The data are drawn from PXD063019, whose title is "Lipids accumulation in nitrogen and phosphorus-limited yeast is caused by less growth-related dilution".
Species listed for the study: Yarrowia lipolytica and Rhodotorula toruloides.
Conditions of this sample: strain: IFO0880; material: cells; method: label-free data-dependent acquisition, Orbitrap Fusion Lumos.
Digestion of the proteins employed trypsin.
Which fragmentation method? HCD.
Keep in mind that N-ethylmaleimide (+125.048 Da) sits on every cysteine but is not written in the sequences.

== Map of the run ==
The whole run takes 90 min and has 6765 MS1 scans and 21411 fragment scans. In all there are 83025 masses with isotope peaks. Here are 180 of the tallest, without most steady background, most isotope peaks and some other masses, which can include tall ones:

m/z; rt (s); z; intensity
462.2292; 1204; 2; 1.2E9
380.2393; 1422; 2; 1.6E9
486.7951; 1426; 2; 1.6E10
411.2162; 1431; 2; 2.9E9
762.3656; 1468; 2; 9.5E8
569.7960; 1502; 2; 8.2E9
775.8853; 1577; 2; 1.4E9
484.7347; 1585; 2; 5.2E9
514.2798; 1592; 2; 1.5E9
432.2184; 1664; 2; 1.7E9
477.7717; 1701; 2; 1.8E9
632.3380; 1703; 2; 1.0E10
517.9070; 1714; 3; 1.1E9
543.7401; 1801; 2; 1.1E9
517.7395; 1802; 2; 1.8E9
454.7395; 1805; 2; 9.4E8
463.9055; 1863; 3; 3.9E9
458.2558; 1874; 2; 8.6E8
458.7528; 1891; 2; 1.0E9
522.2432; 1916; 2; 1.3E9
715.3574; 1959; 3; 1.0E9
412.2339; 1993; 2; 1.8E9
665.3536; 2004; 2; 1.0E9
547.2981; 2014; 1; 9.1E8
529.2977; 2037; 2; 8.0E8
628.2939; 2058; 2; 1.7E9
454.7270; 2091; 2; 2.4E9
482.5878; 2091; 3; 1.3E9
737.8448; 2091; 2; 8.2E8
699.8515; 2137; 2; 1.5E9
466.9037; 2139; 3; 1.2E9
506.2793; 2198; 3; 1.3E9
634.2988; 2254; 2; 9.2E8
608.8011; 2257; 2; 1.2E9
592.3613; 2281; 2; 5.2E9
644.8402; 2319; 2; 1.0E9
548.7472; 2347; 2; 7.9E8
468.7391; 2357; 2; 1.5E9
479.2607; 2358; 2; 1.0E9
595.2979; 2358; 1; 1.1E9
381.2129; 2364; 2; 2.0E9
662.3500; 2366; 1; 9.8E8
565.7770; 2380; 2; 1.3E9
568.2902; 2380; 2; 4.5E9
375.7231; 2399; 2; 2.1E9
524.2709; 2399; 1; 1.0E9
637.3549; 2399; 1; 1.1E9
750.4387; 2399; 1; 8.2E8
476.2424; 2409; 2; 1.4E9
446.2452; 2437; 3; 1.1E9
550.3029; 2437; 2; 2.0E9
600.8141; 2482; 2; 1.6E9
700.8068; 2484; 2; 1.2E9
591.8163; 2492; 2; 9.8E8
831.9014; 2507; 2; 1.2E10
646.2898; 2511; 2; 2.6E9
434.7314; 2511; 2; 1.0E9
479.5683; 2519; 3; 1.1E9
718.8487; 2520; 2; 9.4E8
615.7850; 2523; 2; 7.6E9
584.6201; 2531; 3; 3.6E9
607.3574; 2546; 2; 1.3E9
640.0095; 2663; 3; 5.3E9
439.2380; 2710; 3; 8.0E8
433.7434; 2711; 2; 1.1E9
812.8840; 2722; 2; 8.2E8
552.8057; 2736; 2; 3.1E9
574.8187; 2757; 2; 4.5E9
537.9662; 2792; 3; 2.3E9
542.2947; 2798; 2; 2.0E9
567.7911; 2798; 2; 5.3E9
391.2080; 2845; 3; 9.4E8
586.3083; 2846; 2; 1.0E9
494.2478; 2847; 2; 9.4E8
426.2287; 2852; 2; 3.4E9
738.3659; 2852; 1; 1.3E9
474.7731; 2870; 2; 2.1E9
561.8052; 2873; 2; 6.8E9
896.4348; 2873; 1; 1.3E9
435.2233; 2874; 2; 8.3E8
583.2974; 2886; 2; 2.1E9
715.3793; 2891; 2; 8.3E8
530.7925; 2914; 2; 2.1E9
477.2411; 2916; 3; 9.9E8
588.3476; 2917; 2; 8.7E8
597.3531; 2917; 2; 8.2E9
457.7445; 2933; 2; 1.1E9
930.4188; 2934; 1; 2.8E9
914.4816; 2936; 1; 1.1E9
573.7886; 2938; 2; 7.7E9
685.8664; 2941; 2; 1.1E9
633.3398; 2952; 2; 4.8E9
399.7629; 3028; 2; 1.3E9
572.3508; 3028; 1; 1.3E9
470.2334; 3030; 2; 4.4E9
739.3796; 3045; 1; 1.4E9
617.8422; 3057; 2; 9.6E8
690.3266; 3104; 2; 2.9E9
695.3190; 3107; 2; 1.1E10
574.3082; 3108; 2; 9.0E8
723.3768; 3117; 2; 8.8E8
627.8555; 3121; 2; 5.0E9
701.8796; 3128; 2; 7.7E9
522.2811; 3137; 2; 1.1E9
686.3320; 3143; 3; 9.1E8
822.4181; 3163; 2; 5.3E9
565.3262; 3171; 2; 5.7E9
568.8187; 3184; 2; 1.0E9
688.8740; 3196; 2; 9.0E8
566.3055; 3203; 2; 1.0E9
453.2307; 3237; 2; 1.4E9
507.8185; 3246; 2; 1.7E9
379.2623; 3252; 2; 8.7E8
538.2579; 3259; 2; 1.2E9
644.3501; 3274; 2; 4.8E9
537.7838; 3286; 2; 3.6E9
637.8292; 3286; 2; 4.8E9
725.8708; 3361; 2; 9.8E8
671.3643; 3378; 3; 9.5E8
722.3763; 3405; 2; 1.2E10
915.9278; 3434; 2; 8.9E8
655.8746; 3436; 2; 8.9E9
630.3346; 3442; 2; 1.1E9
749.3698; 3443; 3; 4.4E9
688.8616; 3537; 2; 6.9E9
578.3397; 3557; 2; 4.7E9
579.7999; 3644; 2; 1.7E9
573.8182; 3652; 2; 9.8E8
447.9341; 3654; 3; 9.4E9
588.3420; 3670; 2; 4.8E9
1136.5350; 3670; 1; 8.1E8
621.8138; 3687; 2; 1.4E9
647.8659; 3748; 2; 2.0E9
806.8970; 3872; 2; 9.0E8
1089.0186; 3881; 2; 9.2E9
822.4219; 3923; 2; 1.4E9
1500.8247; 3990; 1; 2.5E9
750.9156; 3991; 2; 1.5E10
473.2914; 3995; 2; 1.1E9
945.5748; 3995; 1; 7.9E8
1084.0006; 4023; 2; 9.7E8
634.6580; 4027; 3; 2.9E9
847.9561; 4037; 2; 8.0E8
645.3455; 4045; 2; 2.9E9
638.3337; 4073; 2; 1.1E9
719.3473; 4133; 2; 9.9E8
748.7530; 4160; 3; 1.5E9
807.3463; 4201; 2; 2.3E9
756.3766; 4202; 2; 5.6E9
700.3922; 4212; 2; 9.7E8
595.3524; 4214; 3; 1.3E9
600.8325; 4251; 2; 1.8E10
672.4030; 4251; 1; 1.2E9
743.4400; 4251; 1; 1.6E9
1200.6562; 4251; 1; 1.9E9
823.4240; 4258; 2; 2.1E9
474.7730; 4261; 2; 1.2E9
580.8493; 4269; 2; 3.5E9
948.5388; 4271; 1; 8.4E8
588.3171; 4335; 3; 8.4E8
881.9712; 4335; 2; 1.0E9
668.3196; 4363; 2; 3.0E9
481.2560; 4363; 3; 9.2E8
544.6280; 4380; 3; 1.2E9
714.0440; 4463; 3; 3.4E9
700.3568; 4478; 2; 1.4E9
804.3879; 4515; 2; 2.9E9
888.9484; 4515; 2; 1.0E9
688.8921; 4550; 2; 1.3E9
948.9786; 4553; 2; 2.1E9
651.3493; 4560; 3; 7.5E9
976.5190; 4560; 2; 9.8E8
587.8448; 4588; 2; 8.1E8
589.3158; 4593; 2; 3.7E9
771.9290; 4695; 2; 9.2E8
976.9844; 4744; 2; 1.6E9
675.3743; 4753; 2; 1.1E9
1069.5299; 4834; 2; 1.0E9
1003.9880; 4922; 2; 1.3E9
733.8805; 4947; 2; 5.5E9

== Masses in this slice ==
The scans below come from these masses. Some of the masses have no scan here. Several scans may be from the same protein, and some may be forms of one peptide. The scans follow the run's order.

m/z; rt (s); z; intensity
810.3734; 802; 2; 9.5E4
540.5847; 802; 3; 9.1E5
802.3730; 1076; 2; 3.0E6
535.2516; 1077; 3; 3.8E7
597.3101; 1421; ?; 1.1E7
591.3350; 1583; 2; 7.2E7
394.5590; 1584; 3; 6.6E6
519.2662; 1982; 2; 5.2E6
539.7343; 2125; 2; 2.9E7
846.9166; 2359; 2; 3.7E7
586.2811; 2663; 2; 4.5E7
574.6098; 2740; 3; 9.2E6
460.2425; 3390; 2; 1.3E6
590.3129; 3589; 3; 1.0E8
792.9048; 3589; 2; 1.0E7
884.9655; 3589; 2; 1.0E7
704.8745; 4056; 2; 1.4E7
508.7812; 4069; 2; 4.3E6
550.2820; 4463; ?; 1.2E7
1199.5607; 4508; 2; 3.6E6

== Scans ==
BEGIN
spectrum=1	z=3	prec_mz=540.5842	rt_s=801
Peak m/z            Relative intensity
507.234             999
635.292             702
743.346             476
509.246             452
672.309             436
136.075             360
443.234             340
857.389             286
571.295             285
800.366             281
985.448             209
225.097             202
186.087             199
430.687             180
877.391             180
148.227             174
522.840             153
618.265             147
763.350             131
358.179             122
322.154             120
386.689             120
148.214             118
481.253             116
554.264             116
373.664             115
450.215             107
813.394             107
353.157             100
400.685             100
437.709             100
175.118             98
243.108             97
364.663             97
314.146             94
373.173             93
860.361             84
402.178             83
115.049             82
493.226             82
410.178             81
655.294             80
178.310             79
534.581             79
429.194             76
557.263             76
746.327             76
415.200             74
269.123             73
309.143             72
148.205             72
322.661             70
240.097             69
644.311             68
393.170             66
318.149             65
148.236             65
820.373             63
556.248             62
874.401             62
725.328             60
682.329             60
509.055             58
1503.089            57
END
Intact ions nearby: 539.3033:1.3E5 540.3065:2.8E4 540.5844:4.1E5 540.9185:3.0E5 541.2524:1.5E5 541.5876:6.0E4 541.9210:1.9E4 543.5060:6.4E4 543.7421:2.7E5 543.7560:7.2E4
Likeliest peptide: SHQGVYAGGQQGQM[Oxidation]R, 99%
Source protein: DNA helicase (FGENESH: predicted gene_2.97, A0A0K3C8U2)
Peak assignments:
| m/z | ion |
|---|---|
| 507.234 | y4 |
| 635.292 | y5 |
| 743.346 | b7 |
| 509.246 | b5 |
| 672.309 | b6 |
| 136.075 | imm(Y) |
| 443.234 | y4-CH4SO |
| 857.389 | b9 |
| 571.295 | y5-CH4SO |
| 800.366 | b8 |
| 985.448 | b10 |
| 225.097 | b2 |
| 186.087 | internal QG |
| 430.687 | y8-NH3++ |
| 877.391 | y8 |
| 618.265 | y5-NH3 |
| 763.350 | y6 |
| 322.154 | y2 |
| 481.253 | a5 |
| 373.664 | y6-NH3++ |
| 450.215 | y3 |
| 813.394 | y8-CH4SO |
| 353.157 | b3 |
| 400.685 | b8++ |
| 175.118 | y1 |
| 243.108 | internal GGQ |
| 314.146 | internal GQQ |
| 860.361 | y8-NH3 |
| 402.178 | y7-NH3++ |
| 115.049 | internal GG |
| 493.226 | b10++ |
| 410.178 | b4 |
| 534.581 | p-H2O+++ |
| 429.194 | b9++ |
| 746.327 | y6-NH3 |
| 644.311 | a6 |
| 318.149 | y5++ |
| 820.373 | y7 |
| 556.248 | y10++ |
| 725.328 | b7-H2O |

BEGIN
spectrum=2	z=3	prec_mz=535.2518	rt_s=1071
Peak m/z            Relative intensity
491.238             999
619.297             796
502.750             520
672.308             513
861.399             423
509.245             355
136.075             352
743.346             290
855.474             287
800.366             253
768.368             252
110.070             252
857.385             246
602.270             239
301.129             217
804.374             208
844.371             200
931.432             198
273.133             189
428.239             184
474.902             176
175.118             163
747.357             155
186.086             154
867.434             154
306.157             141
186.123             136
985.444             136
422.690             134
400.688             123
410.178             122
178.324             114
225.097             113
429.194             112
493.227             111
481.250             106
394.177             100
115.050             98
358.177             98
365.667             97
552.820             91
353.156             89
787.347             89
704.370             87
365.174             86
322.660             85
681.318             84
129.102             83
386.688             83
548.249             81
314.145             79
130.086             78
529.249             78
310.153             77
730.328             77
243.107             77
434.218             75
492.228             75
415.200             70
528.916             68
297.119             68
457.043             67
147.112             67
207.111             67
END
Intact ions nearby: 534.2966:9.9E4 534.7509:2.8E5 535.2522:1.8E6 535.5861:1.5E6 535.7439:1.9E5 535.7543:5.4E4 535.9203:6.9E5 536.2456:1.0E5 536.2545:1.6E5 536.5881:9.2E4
Relative to scan 1, the neutral mass is about 16.00 Da lighter. Shared peaks include scan 1's b7, b8, b8++, b9, b9++, b10, b10++ and y1. Shifted by that mass, divided by the ion's charge: scan 1's y2 to 306.157, y3 to 434.218, y4 to 491.238, y5 to 619.297, y5++ to 310.153.
Likeliest peptide: SHQGVYAGGQQGQMR, 99%
Source protein: DNA helicase (FGENESH: predicted gene_2.97, A0A0K3C8U2)
Peak assignments:
| m/z | ion |
|---|---|
| 491.238 | y4 |
| 619.297 | y5 |
| 672.308 | b6 |
| 861.399 | y8 |
| 509.245 | b5 |
| 136.075 | imm(Y) |
| 743.346 | b7 |
| 800.366 | b8 |
| 110.070 | imm(H) |
| 857.385 | b9 |
| 602.270 | y5-NH3 |
| 804.374 | y7 |
| 844.371 | y8-NH3 |
| 175.118 | y1 |
| 747.357 | y6 |
| 186.086 | internal QG |
| 306.157 | y2 |
| 985.444 | b10 |
| 422.690 | y8-NH3++ |
| 400.688 | b8++ |
| 410.178 | b4 |
| 225.097 | b2 |
| 429.194 | b9++ |
| 493.227 | b10++ |
| 481.250 | a5 |
| 394.177 | y7-NH3++ |
| 115.050 | internal GG |
| 365.667 | y6-NH3++ |
| 353.156 | b3 |
| 787.347 | y7-NH3 |
| 548.249 | y10++ |
| 314.145 | internal GQQ |
| 529.249 | p-H2O+++ |
| 310.153 | y5++ |
| 730.328 | y6-NH3 |
| 243.107 | internal GGQ |
| 434.218 | y3 |

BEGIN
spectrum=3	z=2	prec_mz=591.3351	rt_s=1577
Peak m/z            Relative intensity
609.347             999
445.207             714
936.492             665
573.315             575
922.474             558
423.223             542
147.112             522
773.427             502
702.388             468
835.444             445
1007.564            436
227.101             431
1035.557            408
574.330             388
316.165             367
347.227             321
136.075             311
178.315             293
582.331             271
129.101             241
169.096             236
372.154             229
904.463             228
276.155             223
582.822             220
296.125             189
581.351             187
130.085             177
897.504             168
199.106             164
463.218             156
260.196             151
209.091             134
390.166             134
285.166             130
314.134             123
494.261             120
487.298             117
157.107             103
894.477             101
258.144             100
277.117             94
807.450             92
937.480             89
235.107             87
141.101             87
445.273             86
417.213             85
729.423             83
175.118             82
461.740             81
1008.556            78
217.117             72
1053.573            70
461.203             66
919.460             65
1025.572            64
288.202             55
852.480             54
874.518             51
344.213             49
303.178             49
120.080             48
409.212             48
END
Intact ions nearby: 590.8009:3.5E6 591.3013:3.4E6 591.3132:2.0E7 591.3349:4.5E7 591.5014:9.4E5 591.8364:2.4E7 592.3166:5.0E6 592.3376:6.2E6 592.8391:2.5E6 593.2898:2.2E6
Likeliest peptide: RQPAGVPESIK, 99%
Source protein: DNA helicase (FGENESH: predicted gene_2.97, A0A0K3C8U2)
Peak assignments:
| m/z | ion |
|---|---|
| 609.347 | b6 |
| 573.315 | y5 |
| 922.474 | b9 |
| 147.112 | y1 |
| 835.444 | b8 |
| 1007.564 | y10-H2O |
| 227.101 | internal PE |
| 1035.557 | b10 |
| 347.227 | y3 |
| 582.331 | p-H2O++ |
| 129.101 | y1-H2O |
| 169.096 | internal PA |
| 904.463 | b9-H2O |
| 582.822 | p-NH3++ |
| 296.125 | internal PES-H2O |
| 581.351 | a6 |
| 130.085 | y1-NH3 |
| 897.504 | y9 |
| 199.106 | internal PE-CO |
| 260.196 | y2 |
| 209.091 | internal PE-H2O |
| 285.166 | b2 |
| 314.134 | internal PES |
| 894.477 | a9 |
| 807.450 | a8 |
| 141.101 | internal PA-CO |
| 729.423 | y7 |
| 461.740 | b9++ |
| 1025.572 | y10 |
| 409.212 | b8-H2O++ |

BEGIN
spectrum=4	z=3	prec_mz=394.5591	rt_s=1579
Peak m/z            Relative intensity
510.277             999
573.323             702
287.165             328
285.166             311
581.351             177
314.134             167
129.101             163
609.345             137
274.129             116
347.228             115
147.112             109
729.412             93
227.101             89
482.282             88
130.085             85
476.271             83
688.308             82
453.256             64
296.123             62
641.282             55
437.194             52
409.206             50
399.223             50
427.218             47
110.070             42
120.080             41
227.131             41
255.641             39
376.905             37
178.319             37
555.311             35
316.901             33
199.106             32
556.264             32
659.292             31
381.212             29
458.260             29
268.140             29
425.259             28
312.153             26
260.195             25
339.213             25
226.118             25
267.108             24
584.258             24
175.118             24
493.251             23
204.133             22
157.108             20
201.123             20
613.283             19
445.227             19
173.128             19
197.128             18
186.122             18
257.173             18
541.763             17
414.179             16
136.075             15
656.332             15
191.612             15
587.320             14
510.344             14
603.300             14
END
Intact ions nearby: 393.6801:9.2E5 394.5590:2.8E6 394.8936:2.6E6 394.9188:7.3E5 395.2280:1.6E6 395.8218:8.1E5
The same neutral mass as scan 3, in a different charge state and at about the same time. Shared peaks include that scan's b2, b6, y1, y2, y3, y5 and y7.
Likeliest peptide: RQPAGVPESIK, 99%
Source protein: DNA helicase (FGENESH: predicted gene_2.97, A0A0K3C8U2)
Peak assignments:
| m/z | ion |
|---|---|
| 510.277 | b5 |
| 573.323 | y5 |
| 287.165 | y5++ |
| 285.166 | b2 |
| 581.351 | a6 |
| 314.134 | internal PES |
| 129.101 | y1-H2O |
| 609.345 | b6 |
| 347.228 | y3 |
| 147.112 | y1 |
| 729.412 | y7 |
| 227.101 | internal PE |
| 482.282 | a5 |
| 130.085 | y1-NH3 |
| 476.271 | y4 |
| 453.256 | b4 |
| 296.123 | internal PES-H2O |
| 427.218 | internal PESI |
| 227.131 | b4++ |
| 255.641 | b5++ |
| 555.311 | y5-H2O |
| 199.106 | internal PE-CO |
| 458.260 | y4-H2O |
| 268.140 | b2-NH3 |
| 425.259 | a4 |
| 260.195 | y2 |
| 226.118 | internal QP |
| 493.251 | b5-NH3 |
| 201.123 | internal SI |
| 173.128 | internal SI-CO |
| 197.128 | internal VP |
| 257.173 | a2 |
| 191.612 | b3++ |

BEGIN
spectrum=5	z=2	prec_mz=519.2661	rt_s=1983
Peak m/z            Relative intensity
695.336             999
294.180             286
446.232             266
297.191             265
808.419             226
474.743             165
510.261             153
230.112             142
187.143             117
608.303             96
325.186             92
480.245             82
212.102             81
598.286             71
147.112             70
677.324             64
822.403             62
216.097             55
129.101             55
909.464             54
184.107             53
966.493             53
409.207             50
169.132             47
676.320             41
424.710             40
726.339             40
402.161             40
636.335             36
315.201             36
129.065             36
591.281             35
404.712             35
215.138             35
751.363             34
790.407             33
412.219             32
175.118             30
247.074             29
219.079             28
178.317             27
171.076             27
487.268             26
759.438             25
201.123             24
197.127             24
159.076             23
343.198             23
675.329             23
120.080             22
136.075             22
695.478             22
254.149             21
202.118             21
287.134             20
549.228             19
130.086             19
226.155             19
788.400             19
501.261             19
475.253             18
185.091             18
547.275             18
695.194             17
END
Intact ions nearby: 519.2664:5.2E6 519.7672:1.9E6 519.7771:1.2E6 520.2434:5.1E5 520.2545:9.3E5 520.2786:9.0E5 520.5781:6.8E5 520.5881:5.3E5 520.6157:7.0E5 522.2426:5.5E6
Likeliest peptide: AGTISQADFK, 99%
Source protein: DNA helicase (FGENESH: predicted gene_2.97, A0A0K3C8U2)
Peak assignments:
| m/z | ion |
|---|---|
| 695.336 | y6 |
| 294.180 | y2 |
| 446.232 | y8-H2O++ |
| 808.419 | y7 |
| 474.743 | y9-H2O++ |
| 510.261 | p-H2O++ |
| 230.112 | b3 |
| 187.143 | internal TI-CO |
| 608.303 | y5 |
| 325.186 | b4-H2O |
| 480.245 | y4 |
| 212.102 | b3-H2O |
| 147.112 | y1 |
| 677.324 | y6-H2O |
| 216.097 | internal SQ |
| 129.101 | y1-H2O |
| 909.464 | y8 |
| 966.493 | y9 |
| 409.207 | y3 |
| 726.339 | b8-H2O |
| 402.161 | internal SQAD |
| 315.201 | a4 |
| 129.065 | b2 |
| 591.281 | y5-NH3 |
| 404.712 | y7++ |
| 215.138 | internal TI |
| 790.407 | y7-H2O |
| 412.219 | b5-H2O |
| 201.123 | internal IS |
| 197.127 | internal TI-H2O |
| 159.076 | internal GT |
| 343.198 | b4 |
| 120.080 | imm(F) |
| 202.118 | a3 |
| 287.134 | internal SQA |
| 130.086 | y1-NH3 |

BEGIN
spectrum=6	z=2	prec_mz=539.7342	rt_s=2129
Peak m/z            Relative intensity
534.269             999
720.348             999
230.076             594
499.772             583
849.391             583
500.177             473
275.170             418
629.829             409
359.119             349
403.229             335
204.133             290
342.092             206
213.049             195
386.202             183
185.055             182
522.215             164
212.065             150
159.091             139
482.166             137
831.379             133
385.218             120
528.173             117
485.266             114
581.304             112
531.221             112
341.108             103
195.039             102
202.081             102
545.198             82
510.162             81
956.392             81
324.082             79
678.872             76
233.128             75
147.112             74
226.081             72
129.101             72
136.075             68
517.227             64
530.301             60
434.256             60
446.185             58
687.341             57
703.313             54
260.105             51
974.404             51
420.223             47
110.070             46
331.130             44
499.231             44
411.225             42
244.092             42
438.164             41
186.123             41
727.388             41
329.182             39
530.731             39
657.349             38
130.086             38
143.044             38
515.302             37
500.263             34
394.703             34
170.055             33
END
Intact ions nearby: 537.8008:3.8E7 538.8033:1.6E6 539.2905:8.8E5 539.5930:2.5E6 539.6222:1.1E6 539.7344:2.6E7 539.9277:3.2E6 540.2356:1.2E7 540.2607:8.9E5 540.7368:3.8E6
Likeliest peptide: DNEWMQAGK, 99%
Source protein: DNA helicase (FGENESH: predicted gene_2.97, A0A0K3C8U2)
Peak assignments:
| m/z | ion |
|---|---|
| 534.269 | y5 |
| 720.348 | y6 |
| 230.076 | b2 |
| 849.391 | y7 |
| 275.170 | y3 |
| 359.119 | b3 |
| 403.229 | y4 |
| 204.133 | y2 |
| 342.092 | b3-NH3 |
| 213.049 | b2-NH3 |
| 386.202 | y4-NH3 |
| 212.065 | b2-H2O |
| 159.091 | imm(W) |
| 831.379 | y7-H2O |
| 385.218 | y4-H2O |
| 528.173 | b4-NH3 |
| 531.221 | p-NH3++ |
| 341.108 | b3-H2O |
| 202.081 | a2 |
| 545.198 | b4 |
| 147.112 | y1 |
| 226.081 | internal NE-H2O |
| 129.101 | y1-H2O |
| 446.185 | internal WMQ |
| 260.105 | internal MQ |
| 244.092 | internal NE |
| 186.123 | y2-H2O |
| 530.731 | p-H2O++ |
| 130.086 | y1-NH3 |

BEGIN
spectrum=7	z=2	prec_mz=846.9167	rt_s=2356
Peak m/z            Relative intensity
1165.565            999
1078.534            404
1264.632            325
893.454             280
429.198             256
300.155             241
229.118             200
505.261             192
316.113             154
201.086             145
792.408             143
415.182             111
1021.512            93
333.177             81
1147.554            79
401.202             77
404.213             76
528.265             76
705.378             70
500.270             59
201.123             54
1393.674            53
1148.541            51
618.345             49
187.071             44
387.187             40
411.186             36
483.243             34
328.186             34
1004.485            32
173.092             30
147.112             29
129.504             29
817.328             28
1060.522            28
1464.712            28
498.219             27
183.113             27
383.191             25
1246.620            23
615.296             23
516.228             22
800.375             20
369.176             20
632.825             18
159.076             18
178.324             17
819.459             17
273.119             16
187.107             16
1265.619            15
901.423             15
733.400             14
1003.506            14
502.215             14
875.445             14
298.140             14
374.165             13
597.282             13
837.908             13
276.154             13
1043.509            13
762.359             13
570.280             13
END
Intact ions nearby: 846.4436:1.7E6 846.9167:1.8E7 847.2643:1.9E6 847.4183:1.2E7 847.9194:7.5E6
Likeliest peptide: LDAEVSGQTSSITAGEK, 99%
Source protein: DNA helicase (FGENESH: predicted gene_2.97, A0A0K3C8U2)
Peak assignments:
| m/z | ion |
|---|---|
| 1165.565 | y12 |
| 1078.534 | y11 |
| 1264.632 | y13 |
| 893.454 | y9 |
| 429.198 | b4 |
| 300.155 | b3 |
| 229.118 | b2 |
| 505.261 | y5 |
| 316.113 | internal DAE |
| 201.086 | internal AE |
| 792.408 | y8 |
| 415.182 | internal DAEV |
| 1021.512 | y10 |
| 333.177 | y3 |
| 1147.554 | y12-H2O |
| 401.202 | a4 |
| 404.213 | y4 |
| 528.265 | b5 |
| 705.378 | y7 |
| 500.270 | a5 |
| 201.123 | a2 |
| 1393.674 | y14 |
| 1148.541 | y12-NH3 |
| 618.345 | y6 |
| 187.071 | internal DA |
| 387.187 | y4-NH3 |
| 411.186 | b4-H2O |
| 1004.485 | y10-NH3 |
| 173.092 | internal TA |
| 147.112 | y1 |
| 1060.522 | y11-H2O |
| 1464.712 | y15 |
| 1246.620 | y13-H2O |
| 615.296 | b6 |
| 800.375 | b8 |
| 632.825 | y13++ |
| 159.076 | internal DA-CO |
| 273.119 | internal SGQ |
| 187.107 | internal VS |
| 901.423 | b9 |
| 1003.506 | y10-H2O |
| 875.445 | y9-H2O |
| 374.165 | internal SGQT |
| 597.282 | b6-H2O |
| 837.908 | p-H2O++ |
| 276.154 | y2 |

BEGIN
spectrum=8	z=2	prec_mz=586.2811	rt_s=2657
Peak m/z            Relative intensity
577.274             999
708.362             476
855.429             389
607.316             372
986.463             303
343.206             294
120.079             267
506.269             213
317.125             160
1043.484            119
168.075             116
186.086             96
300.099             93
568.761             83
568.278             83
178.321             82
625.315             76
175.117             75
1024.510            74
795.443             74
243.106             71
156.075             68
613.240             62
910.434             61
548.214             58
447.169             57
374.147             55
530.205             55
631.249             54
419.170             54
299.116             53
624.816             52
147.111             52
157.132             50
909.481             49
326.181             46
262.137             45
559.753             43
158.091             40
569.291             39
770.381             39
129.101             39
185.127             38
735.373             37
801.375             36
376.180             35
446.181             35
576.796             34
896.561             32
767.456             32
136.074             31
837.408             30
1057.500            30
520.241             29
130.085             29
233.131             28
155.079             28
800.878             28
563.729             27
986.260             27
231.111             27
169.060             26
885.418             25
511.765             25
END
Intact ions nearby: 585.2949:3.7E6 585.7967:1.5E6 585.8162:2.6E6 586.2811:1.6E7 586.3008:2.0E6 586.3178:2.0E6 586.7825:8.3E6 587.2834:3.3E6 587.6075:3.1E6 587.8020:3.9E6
Likeliest peptide: QGMFTTYPAR, 99%
Source protein: FGENESH: predicted gene_12.163 protein (FGENESH: predicted gene_12.163, A0A0K3CN73)
Peak assignments:
| m/z | ion |
|---|---|
| 577.274 | p-H2O++ |
| 708.362 | y6 |
| 855.429 | y7 |
| 607.316 | y5 |
| 986.463 | y8 |
| 343.206 | y3 |
| 120.079 | imm(F) |
| 506.269 | y4 |
| 317.125 | b3 |
| 1043.484 | y9 |
| 168.075 | b2-H2O |
| 186.086 | b2 |
| 300.099 | b3-NH3 |
| 175.117 | y1 |
| 548.214 | b5-NH3 |
| 447.169 | b4-NH3 |
| 299.116 | b3-H2O |
| 326.181 | y3-NH3 |
| 158.091 | a2 |
| 446.181 | b4-H2O |
| 136.074 | imm(Y) |
| 169.060 | b2-NH3 |
Probable co-eluting peptide: RWLEPLNDK (2+), giving y1 147.111, y2 262.137, y3 376.180, b6 795.443, b7 909.481, b8 1024.510

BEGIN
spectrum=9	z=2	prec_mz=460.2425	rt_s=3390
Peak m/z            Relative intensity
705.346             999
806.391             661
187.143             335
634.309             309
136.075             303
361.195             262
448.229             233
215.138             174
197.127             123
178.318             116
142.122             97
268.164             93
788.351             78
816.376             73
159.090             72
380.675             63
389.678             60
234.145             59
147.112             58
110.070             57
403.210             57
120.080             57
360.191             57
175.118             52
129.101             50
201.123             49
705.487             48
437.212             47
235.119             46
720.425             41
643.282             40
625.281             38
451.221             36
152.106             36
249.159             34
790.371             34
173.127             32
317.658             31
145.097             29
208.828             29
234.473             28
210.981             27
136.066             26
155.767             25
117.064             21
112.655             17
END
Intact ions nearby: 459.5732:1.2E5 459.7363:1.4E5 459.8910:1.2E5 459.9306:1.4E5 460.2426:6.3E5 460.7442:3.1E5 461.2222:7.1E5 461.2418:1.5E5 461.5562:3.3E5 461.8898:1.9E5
Likeliest peptide: ITAWSWR, 95%
Source protein: DNA damage-binding protein 1 (AAT19DRAFT_10951, A0A2S9ZYH5)
Peak assignments:
| m/z | ion |
|---|---|
| 705.346 | y5 |
| 806.391 | y6 |
| 187.143 | a2 |
| 634.309 | y4 |
| 361.195 | y2 |
| 448.229 | y3 |
| 215.138 | b2 |
| 197.127 | b2-H2O |
| 268.164 | b3-H2O |
| 159.090 | imm(W) |
| 175.118 | y1 |
| 317.658 | y4++ |

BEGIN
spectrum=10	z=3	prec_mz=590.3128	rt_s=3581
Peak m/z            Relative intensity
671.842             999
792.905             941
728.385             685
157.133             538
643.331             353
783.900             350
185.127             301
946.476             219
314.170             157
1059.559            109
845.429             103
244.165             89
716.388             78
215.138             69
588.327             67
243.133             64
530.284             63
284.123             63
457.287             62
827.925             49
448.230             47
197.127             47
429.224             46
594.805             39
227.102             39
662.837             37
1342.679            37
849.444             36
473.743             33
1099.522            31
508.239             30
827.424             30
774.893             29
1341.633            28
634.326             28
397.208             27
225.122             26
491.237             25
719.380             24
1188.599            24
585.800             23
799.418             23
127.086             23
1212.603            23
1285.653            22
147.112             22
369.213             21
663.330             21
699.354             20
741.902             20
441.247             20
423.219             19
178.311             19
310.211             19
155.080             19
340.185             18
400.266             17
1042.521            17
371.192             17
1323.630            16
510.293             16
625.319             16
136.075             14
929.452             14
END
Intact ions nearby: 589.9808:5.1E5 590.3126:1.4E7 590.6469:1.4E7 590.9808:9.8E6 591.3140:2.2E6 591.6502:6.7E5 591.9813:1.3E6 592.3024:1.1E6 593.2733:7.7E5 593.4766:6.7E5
Likeliest peptide: ALELGPELTEQMGRPK, 99%
Source protein: Succinate semialdehyde dehydrogenase (AAT19DRAFT_16836, A0A2T0A4G9)
Peak assignments:
| m/z | ion |
|---|---|
| 671.842 | y12++ |
| 792.905 | y14++ |
| 728.385 | y13++ |
| 157.133 | a2 |
| 643.331 | y11++ |
| 783.900 | y14-H2O++ |
| 185.127 | b2 |
| 946.476 | y8 |
| 314.170 | b3 |
| 1059.559 | y9 |
| 845.429 | y7 |
| 244.165 | y2 |
| 716.388 | y6 |
| 215.138 | internal LT |
| 588.327 | y5 |
| 243.133 | internal LE |
| 530.284 | y9++ |
| 284.123 | internal GPE |
| 457.287 | y4 |
| 197.127 | internal LT-H2O |
| 594.805 | y10++ |
| 227.102 | internal PE |
| 662.837 | y12-H2O++ |
| 1342.679 | y12 |
| 849.444 | y15++ |
| 473.743 | y8++ |
| 827.424 | y7-H2O |
| 634.326 | y11-H2O++ |
| 397.208 | internal ELGP |
| 225.122 | internal LE-H2O |
| 719.380 | y13-H2O++ |
| 1188.599 | y10 |
| 585.800 | y10-H2O++ |
| 127.086 | internal GP-CO |
| 1285.653 | y11 |
| 147.112 | y1 |
| 663.330 | y12-NH3++ |
| 699.354 | y6-NH3 |
| 423.219 | y7++ |
| 155.080 | internal GP |
| 340.185 | internal PEL |
| 400.266 | y3 |
| 929.452 | y8-NH3 |

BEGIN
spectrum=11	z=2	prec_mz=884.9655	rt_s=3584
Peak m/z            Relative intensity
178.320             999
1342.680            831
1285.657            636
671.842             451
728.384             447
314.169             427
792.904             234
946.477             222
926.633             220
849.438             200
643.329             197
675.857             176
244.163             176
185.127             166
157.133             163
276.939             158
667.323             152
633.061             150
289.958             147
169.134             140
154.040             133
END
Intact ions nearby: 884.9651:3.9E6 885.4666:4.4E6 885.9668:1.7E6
The same neutral mass as scan 10, in a different charge state and at about the same time. Shared peaks include that scan's y8, y11, y11++, y12, y12++, y13++, y14++ and y15++.
Likeliest peptide: ALELGPELTEQMGRPK, 90%
Source protein: Succinate semialdehyde dehydrogenase (AAT19DRAFT_16836, A0A2T0A4G9)
Peak assignments:
| m/z | ion |
|---|---|
| 1342.680 | y12 |
| 1285.657 | y11 |
| 671.842 | y12++ |
| 728.384 | y13++ |
| 314.169 | b3 |
| 792.904 | y14++ |
| 946.477 | y8 |
| 849.438 | y15++ |
| 643.329 | y11++ |
| 244.163 | y2 |
| 185.127 | b2 |
| 157.133 | a2 |

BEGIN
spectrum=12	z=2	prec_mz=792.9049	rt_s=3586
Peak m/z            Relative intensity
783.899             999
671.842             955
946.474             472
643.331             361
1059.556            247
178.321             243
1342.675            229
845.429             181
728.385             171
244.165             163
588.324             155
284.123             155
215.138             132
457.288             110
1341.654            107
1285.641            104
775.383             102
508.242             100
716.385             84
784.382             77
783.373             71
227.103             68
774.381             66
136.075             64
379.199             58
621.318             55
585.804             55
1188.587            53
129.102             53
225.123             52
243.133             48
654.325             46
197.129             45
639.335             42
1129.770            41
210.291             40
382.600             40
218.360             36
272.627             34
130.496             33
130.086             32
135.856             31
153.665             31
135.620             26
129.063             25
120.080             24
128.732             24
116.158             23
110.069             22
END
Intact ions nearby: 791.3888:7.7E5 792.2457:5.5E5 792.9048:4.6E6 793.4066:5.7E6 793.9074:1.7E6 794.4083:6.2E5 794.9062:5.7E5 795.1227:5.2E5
Compared with scan 11, this peptide measures about 184.12 Da lighter. The two peak together, so the shorter may have broken off the longer in the ion source. Shared peaks include that scan's y2, y8, y11, y11++, y12, y12++ and y13++.
Likeliest peptide: ELGPELTEQMGRPK, 99%
Source protein: Succinate semialdehyde dehydrogenase (AAT19DRAFT_16836, A0A2T0A4G9)
Peak assignments:
| m/z | ion |
|---|---|
| 783.899 | p-H2O++ |
| 671.842 | y12++ |
| 946.474 | y8 |
| 643.331 | y11++ |
| 1059.556 | y9 |
| 1342.675 | y12 |
| 845.429 | y7 |
| 728.385 | y13++ |
| 244.165 | y2 |
| 588.324 | y5 |
| 284.123 | internal GPE |
| 215.138 | a2 |
| 457.288 | y4 |
| 1341.654 | b12 |
| 1285.641 | y11 |
| 508.242 | b5-H2O |
| 716.385 | y6 |
| 784.382 | p-NH3++ |
| 227.103 | internal PE |
| 379.199 | b4-H2O |
| 621.318 | b6-H2O |
| 585.804 | y10-H2O++ |
| 1188.587 | y10 |
| 129.102 | y1-H2O |
| 225.123 | b2-H2O |
| 243.133 | b2 |
| 639.335 | b6 |
| 130.086 | y1-NH3 |

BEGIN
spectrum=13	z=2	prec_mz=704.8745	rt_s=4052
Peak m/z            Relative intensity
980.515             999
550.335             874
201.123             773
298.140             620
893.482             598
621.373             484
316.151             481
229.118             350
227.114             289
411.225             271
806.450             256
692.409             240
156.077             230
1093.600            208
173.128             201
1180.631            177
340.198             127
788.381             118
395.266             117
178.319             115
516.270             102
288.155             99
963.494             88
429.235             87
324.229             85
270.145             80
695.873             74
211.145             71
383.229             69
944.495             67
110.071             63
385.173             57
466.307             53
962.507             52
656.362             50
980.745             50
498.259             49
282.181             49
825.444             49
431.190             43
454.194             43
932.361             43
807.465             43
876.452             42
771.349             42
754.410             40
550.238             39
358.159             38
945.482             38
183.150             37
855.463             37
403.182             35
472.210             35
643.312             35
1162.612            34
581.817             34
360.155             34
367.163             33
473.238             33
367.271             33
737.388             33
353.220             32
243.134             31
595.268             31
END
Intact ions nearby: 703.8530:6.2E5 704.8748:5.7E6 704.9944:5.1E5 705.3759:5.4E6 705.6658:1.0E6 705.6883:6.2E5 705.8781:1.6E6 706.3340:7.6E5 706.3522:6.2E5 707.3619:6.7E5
Likeliest peptide: DLSLSSNAAPLIAH, 99%
Source protein: FGENESH: predicted gene_12.163 protein (FGENESH: predicted gene_12.163, A0A0K3CN73)
Peak assignments:
| m/z | ion |
|---|---|
| 980.515 | y10 |
| 550.335 | y5 |
| 201.123 | a2 |
| 298.140 | b3-H2O |
| 893.482 | y9 |
| 621.373 | y6 |
| 316.151 | b3 |
| 229.118 | b2 |
| 227.114 | y2 |
| 411.225 | b4-H2O |
| 806.450 | y8 |
| 692.409 | y7 |
| 156.077 | y1 |
| 1093.600 | y11 |
| 1180.631 | y12 |
| 340.198 | y3 |
| 788.381 | b8 |
| 395.266 | internal APLI |
| 516.270 | b5 |
| 288.155 | a3 |
| 963.494 | y10-NH3 |
| 429.235 | b4 |
| 324.229 | internal PLI |
| 695.873 | p-H2O++ |
| 211.145 | internal PL |
| 110.071 | imm(H) |
| 962.507 | y10-H2O |
| 498.259 | b5-H2O |
| 282.181 | internal APL |
| 876.452 | y9-NH3 |
| 771.349 | b8-NH3 |
| 183.150 | internal PL-CO |
| 1162.612 | y12-H2O |
| 581.817 | y12-H2O++ |
| 353.220 | internal AAPL |

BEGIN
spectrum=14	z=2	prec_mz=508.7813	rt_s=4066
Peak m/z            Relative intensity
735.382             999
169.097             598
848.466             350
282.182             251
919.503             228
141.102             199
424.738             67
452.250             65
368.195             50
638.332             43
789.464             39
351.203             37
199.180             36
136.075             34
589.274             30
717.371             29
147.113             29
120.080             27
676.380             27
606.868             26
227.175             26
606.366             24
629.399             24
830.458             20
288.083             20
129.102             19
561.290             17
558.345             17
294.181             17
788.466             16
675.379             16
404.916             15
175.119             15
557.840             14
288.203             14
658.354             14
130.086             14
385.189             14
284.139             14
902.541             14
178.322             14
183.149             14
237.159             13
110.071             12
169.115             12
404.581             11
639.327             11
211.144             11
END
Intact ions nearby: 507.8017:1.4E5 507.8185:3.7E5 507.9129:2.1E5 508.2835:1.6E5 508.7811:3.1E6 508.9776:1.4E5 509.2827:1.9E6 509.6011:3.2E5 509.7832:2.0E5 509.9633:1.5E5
Likeliest peptide: PALPWTGFK, 99%
Source protein: Succinate semialdehyde dehydrogenase (AAT19DRAFT_16836, A0A2T0A4G9)
Peak assignments:
| m/z | ion |
|---|---|
| 735.382 | y6 |
| 169.097 | b2 |
| 848.466 | y7 |
| 282.182 | b3 |
| 919.503 | y8 |
| 141.102 | a2 |
| 424.738 | y7++ |
| 452.250 | y4 |
| 368.195 | y6++ |
| 638.332 | y5 |
| 351.203 | y3 |
| 589.274 | internal PWTGF |
| 717.371 | y6-H2O |
| 147.113 | y1 |
| 120.080 | imm(F) |
| 830.458 | y7-H2O |
| 129.102 | y1-H2O |
| 294.181 | y2 |
| 130.086 | y1-NH3 |
| 385.189 | internal PWT |
| 284.139 | internal PW |
| 183.149 | internal LP-CO |
| 211.144 | internal LP |

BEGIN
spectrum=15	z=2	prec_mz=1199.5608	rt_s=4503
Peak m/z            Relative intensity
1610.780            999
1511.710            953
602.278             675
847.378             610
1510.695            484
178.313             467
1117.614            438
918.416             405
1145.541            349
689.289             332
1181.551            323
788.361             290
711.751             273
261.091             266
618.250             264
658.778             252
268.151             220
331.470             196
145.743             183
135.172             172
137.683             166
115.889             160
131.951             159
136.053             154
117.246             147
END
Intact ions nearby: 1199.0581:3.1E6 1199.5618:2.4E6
Likeliest peptide: MEELDAVVTTYNIATGSPDDQK selected as M+1, 90%
Source protein: DNA helicase (FGENESH: predicted gene_2.97, A0A0K3C8U2)
Peak assignments:
| m/z | ion |
|---|---|
| 1511.710 | y14 13C |
| 602.278 | y5 |
| 847.378 | y8 |
| 1510.695 | y14 |
| 918.416 | y9 |
| 1145.541 | y11 |
| 689.289 | b6 |
| 788.361 | b7 |
| 261.091 | b2 |
| 618.250 | b5 |

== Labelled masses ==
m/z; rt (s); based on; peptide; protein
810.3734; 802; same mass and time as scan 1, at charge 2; SHQGVYAGGQQGQM[Oxidation]R; DNA helicase (A0A0K3C8U2)
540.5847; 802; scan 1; SHQGVYAGGQQGQM[Oxidation]R; DNA helicase (A0A0K3C8U2)
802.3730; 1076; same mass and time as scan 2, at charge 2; SHQGVYAGGQQGQMR; DNA helicase (A0A0K3C8U2)
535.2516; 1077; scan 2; SHQGVYAGGQQGQMR; DNA helicase (A0A0K3C8U2)
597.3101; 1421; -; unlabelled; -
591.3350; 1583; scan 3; RQPAGVPESIK; DNA helicase (A0A0K3C8U2)
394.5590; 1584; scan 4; RQPAGVPESIK; DNA helicase (A0A0K3C8U2)
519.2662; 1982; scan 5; AGTISQADFK; DNA helicase (A0A0K3C8U2)
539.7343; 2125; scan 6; DNEWMQAGK; DNA helicase (A0A0K3C8U2)
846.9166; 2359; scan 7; LDAEVSGQTSSITAGEK; DNA helicase (A0A0K3C8U2)
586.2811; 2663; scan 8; QGMFTTYPAR; FGENESH: predicted gene_12.163 protein (A0A0K3CN73)
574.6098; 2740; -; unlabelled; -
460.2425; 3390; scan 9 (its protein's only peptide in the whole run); ITAWSWR; DNA damage-binding protein 1 (A0A2S9ZYH5) (rests on one peptide)
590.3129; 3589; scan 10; ALELGPELTEQMGRPK; Succinate semialdehyde dehydrogenase (A0A2T0A4G9)
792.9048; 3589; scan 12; ELGPELTEQMGRPK; Succinate semialdehyde dehydrogenase (A0A2T0A4G9)
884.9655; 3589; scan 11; ALELGPELTEQMGRPK; Succinate semialdehyde dehydrogenase (A0A2T0A4G9)
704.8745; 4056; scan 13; DLSLSSNAAPLIAH; FGENESH: predicted gene_12.163 protein (A0A0K3CN73)
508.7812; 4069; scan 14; PALPWTGFK; Succinate semialdehyde dehydrogenase (A0A2T0A4G9)
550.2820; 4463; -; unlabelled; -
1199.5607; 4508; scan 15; MEELDAVVTTYNIATGSPDDQK selected as M+1; DNA helicase (A0A0K3C8U2)

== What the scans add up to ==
- Scans 1, 2, 3, 4, 5, 6, 7 and 15: 6 peptides of DNA helicase (FGENESH: predicted gene_2.97, A0A0K3C8U2). These scans cover residues 402-411, 444-458, 687-697, 794-815, 1094-1102 and 1244-1260 of its 1311 residues.
- Scans 8 and 13: 2 peptides of FGENESH: predicted gene_12.163 protein (FGENESH: predicted gene_12.163, A0A0K3CN73). These scans cover residues 153-162 and 424-437 of its 507 residues.
- Scans 10, 11, 12 and 14: 3 peptides of Succinate semialdehyde dehydrogenase (AAT19DRAFT_16836, A0A2T0A4G9). These scans cover residues 67-82 and 438-446 of its 472 residues.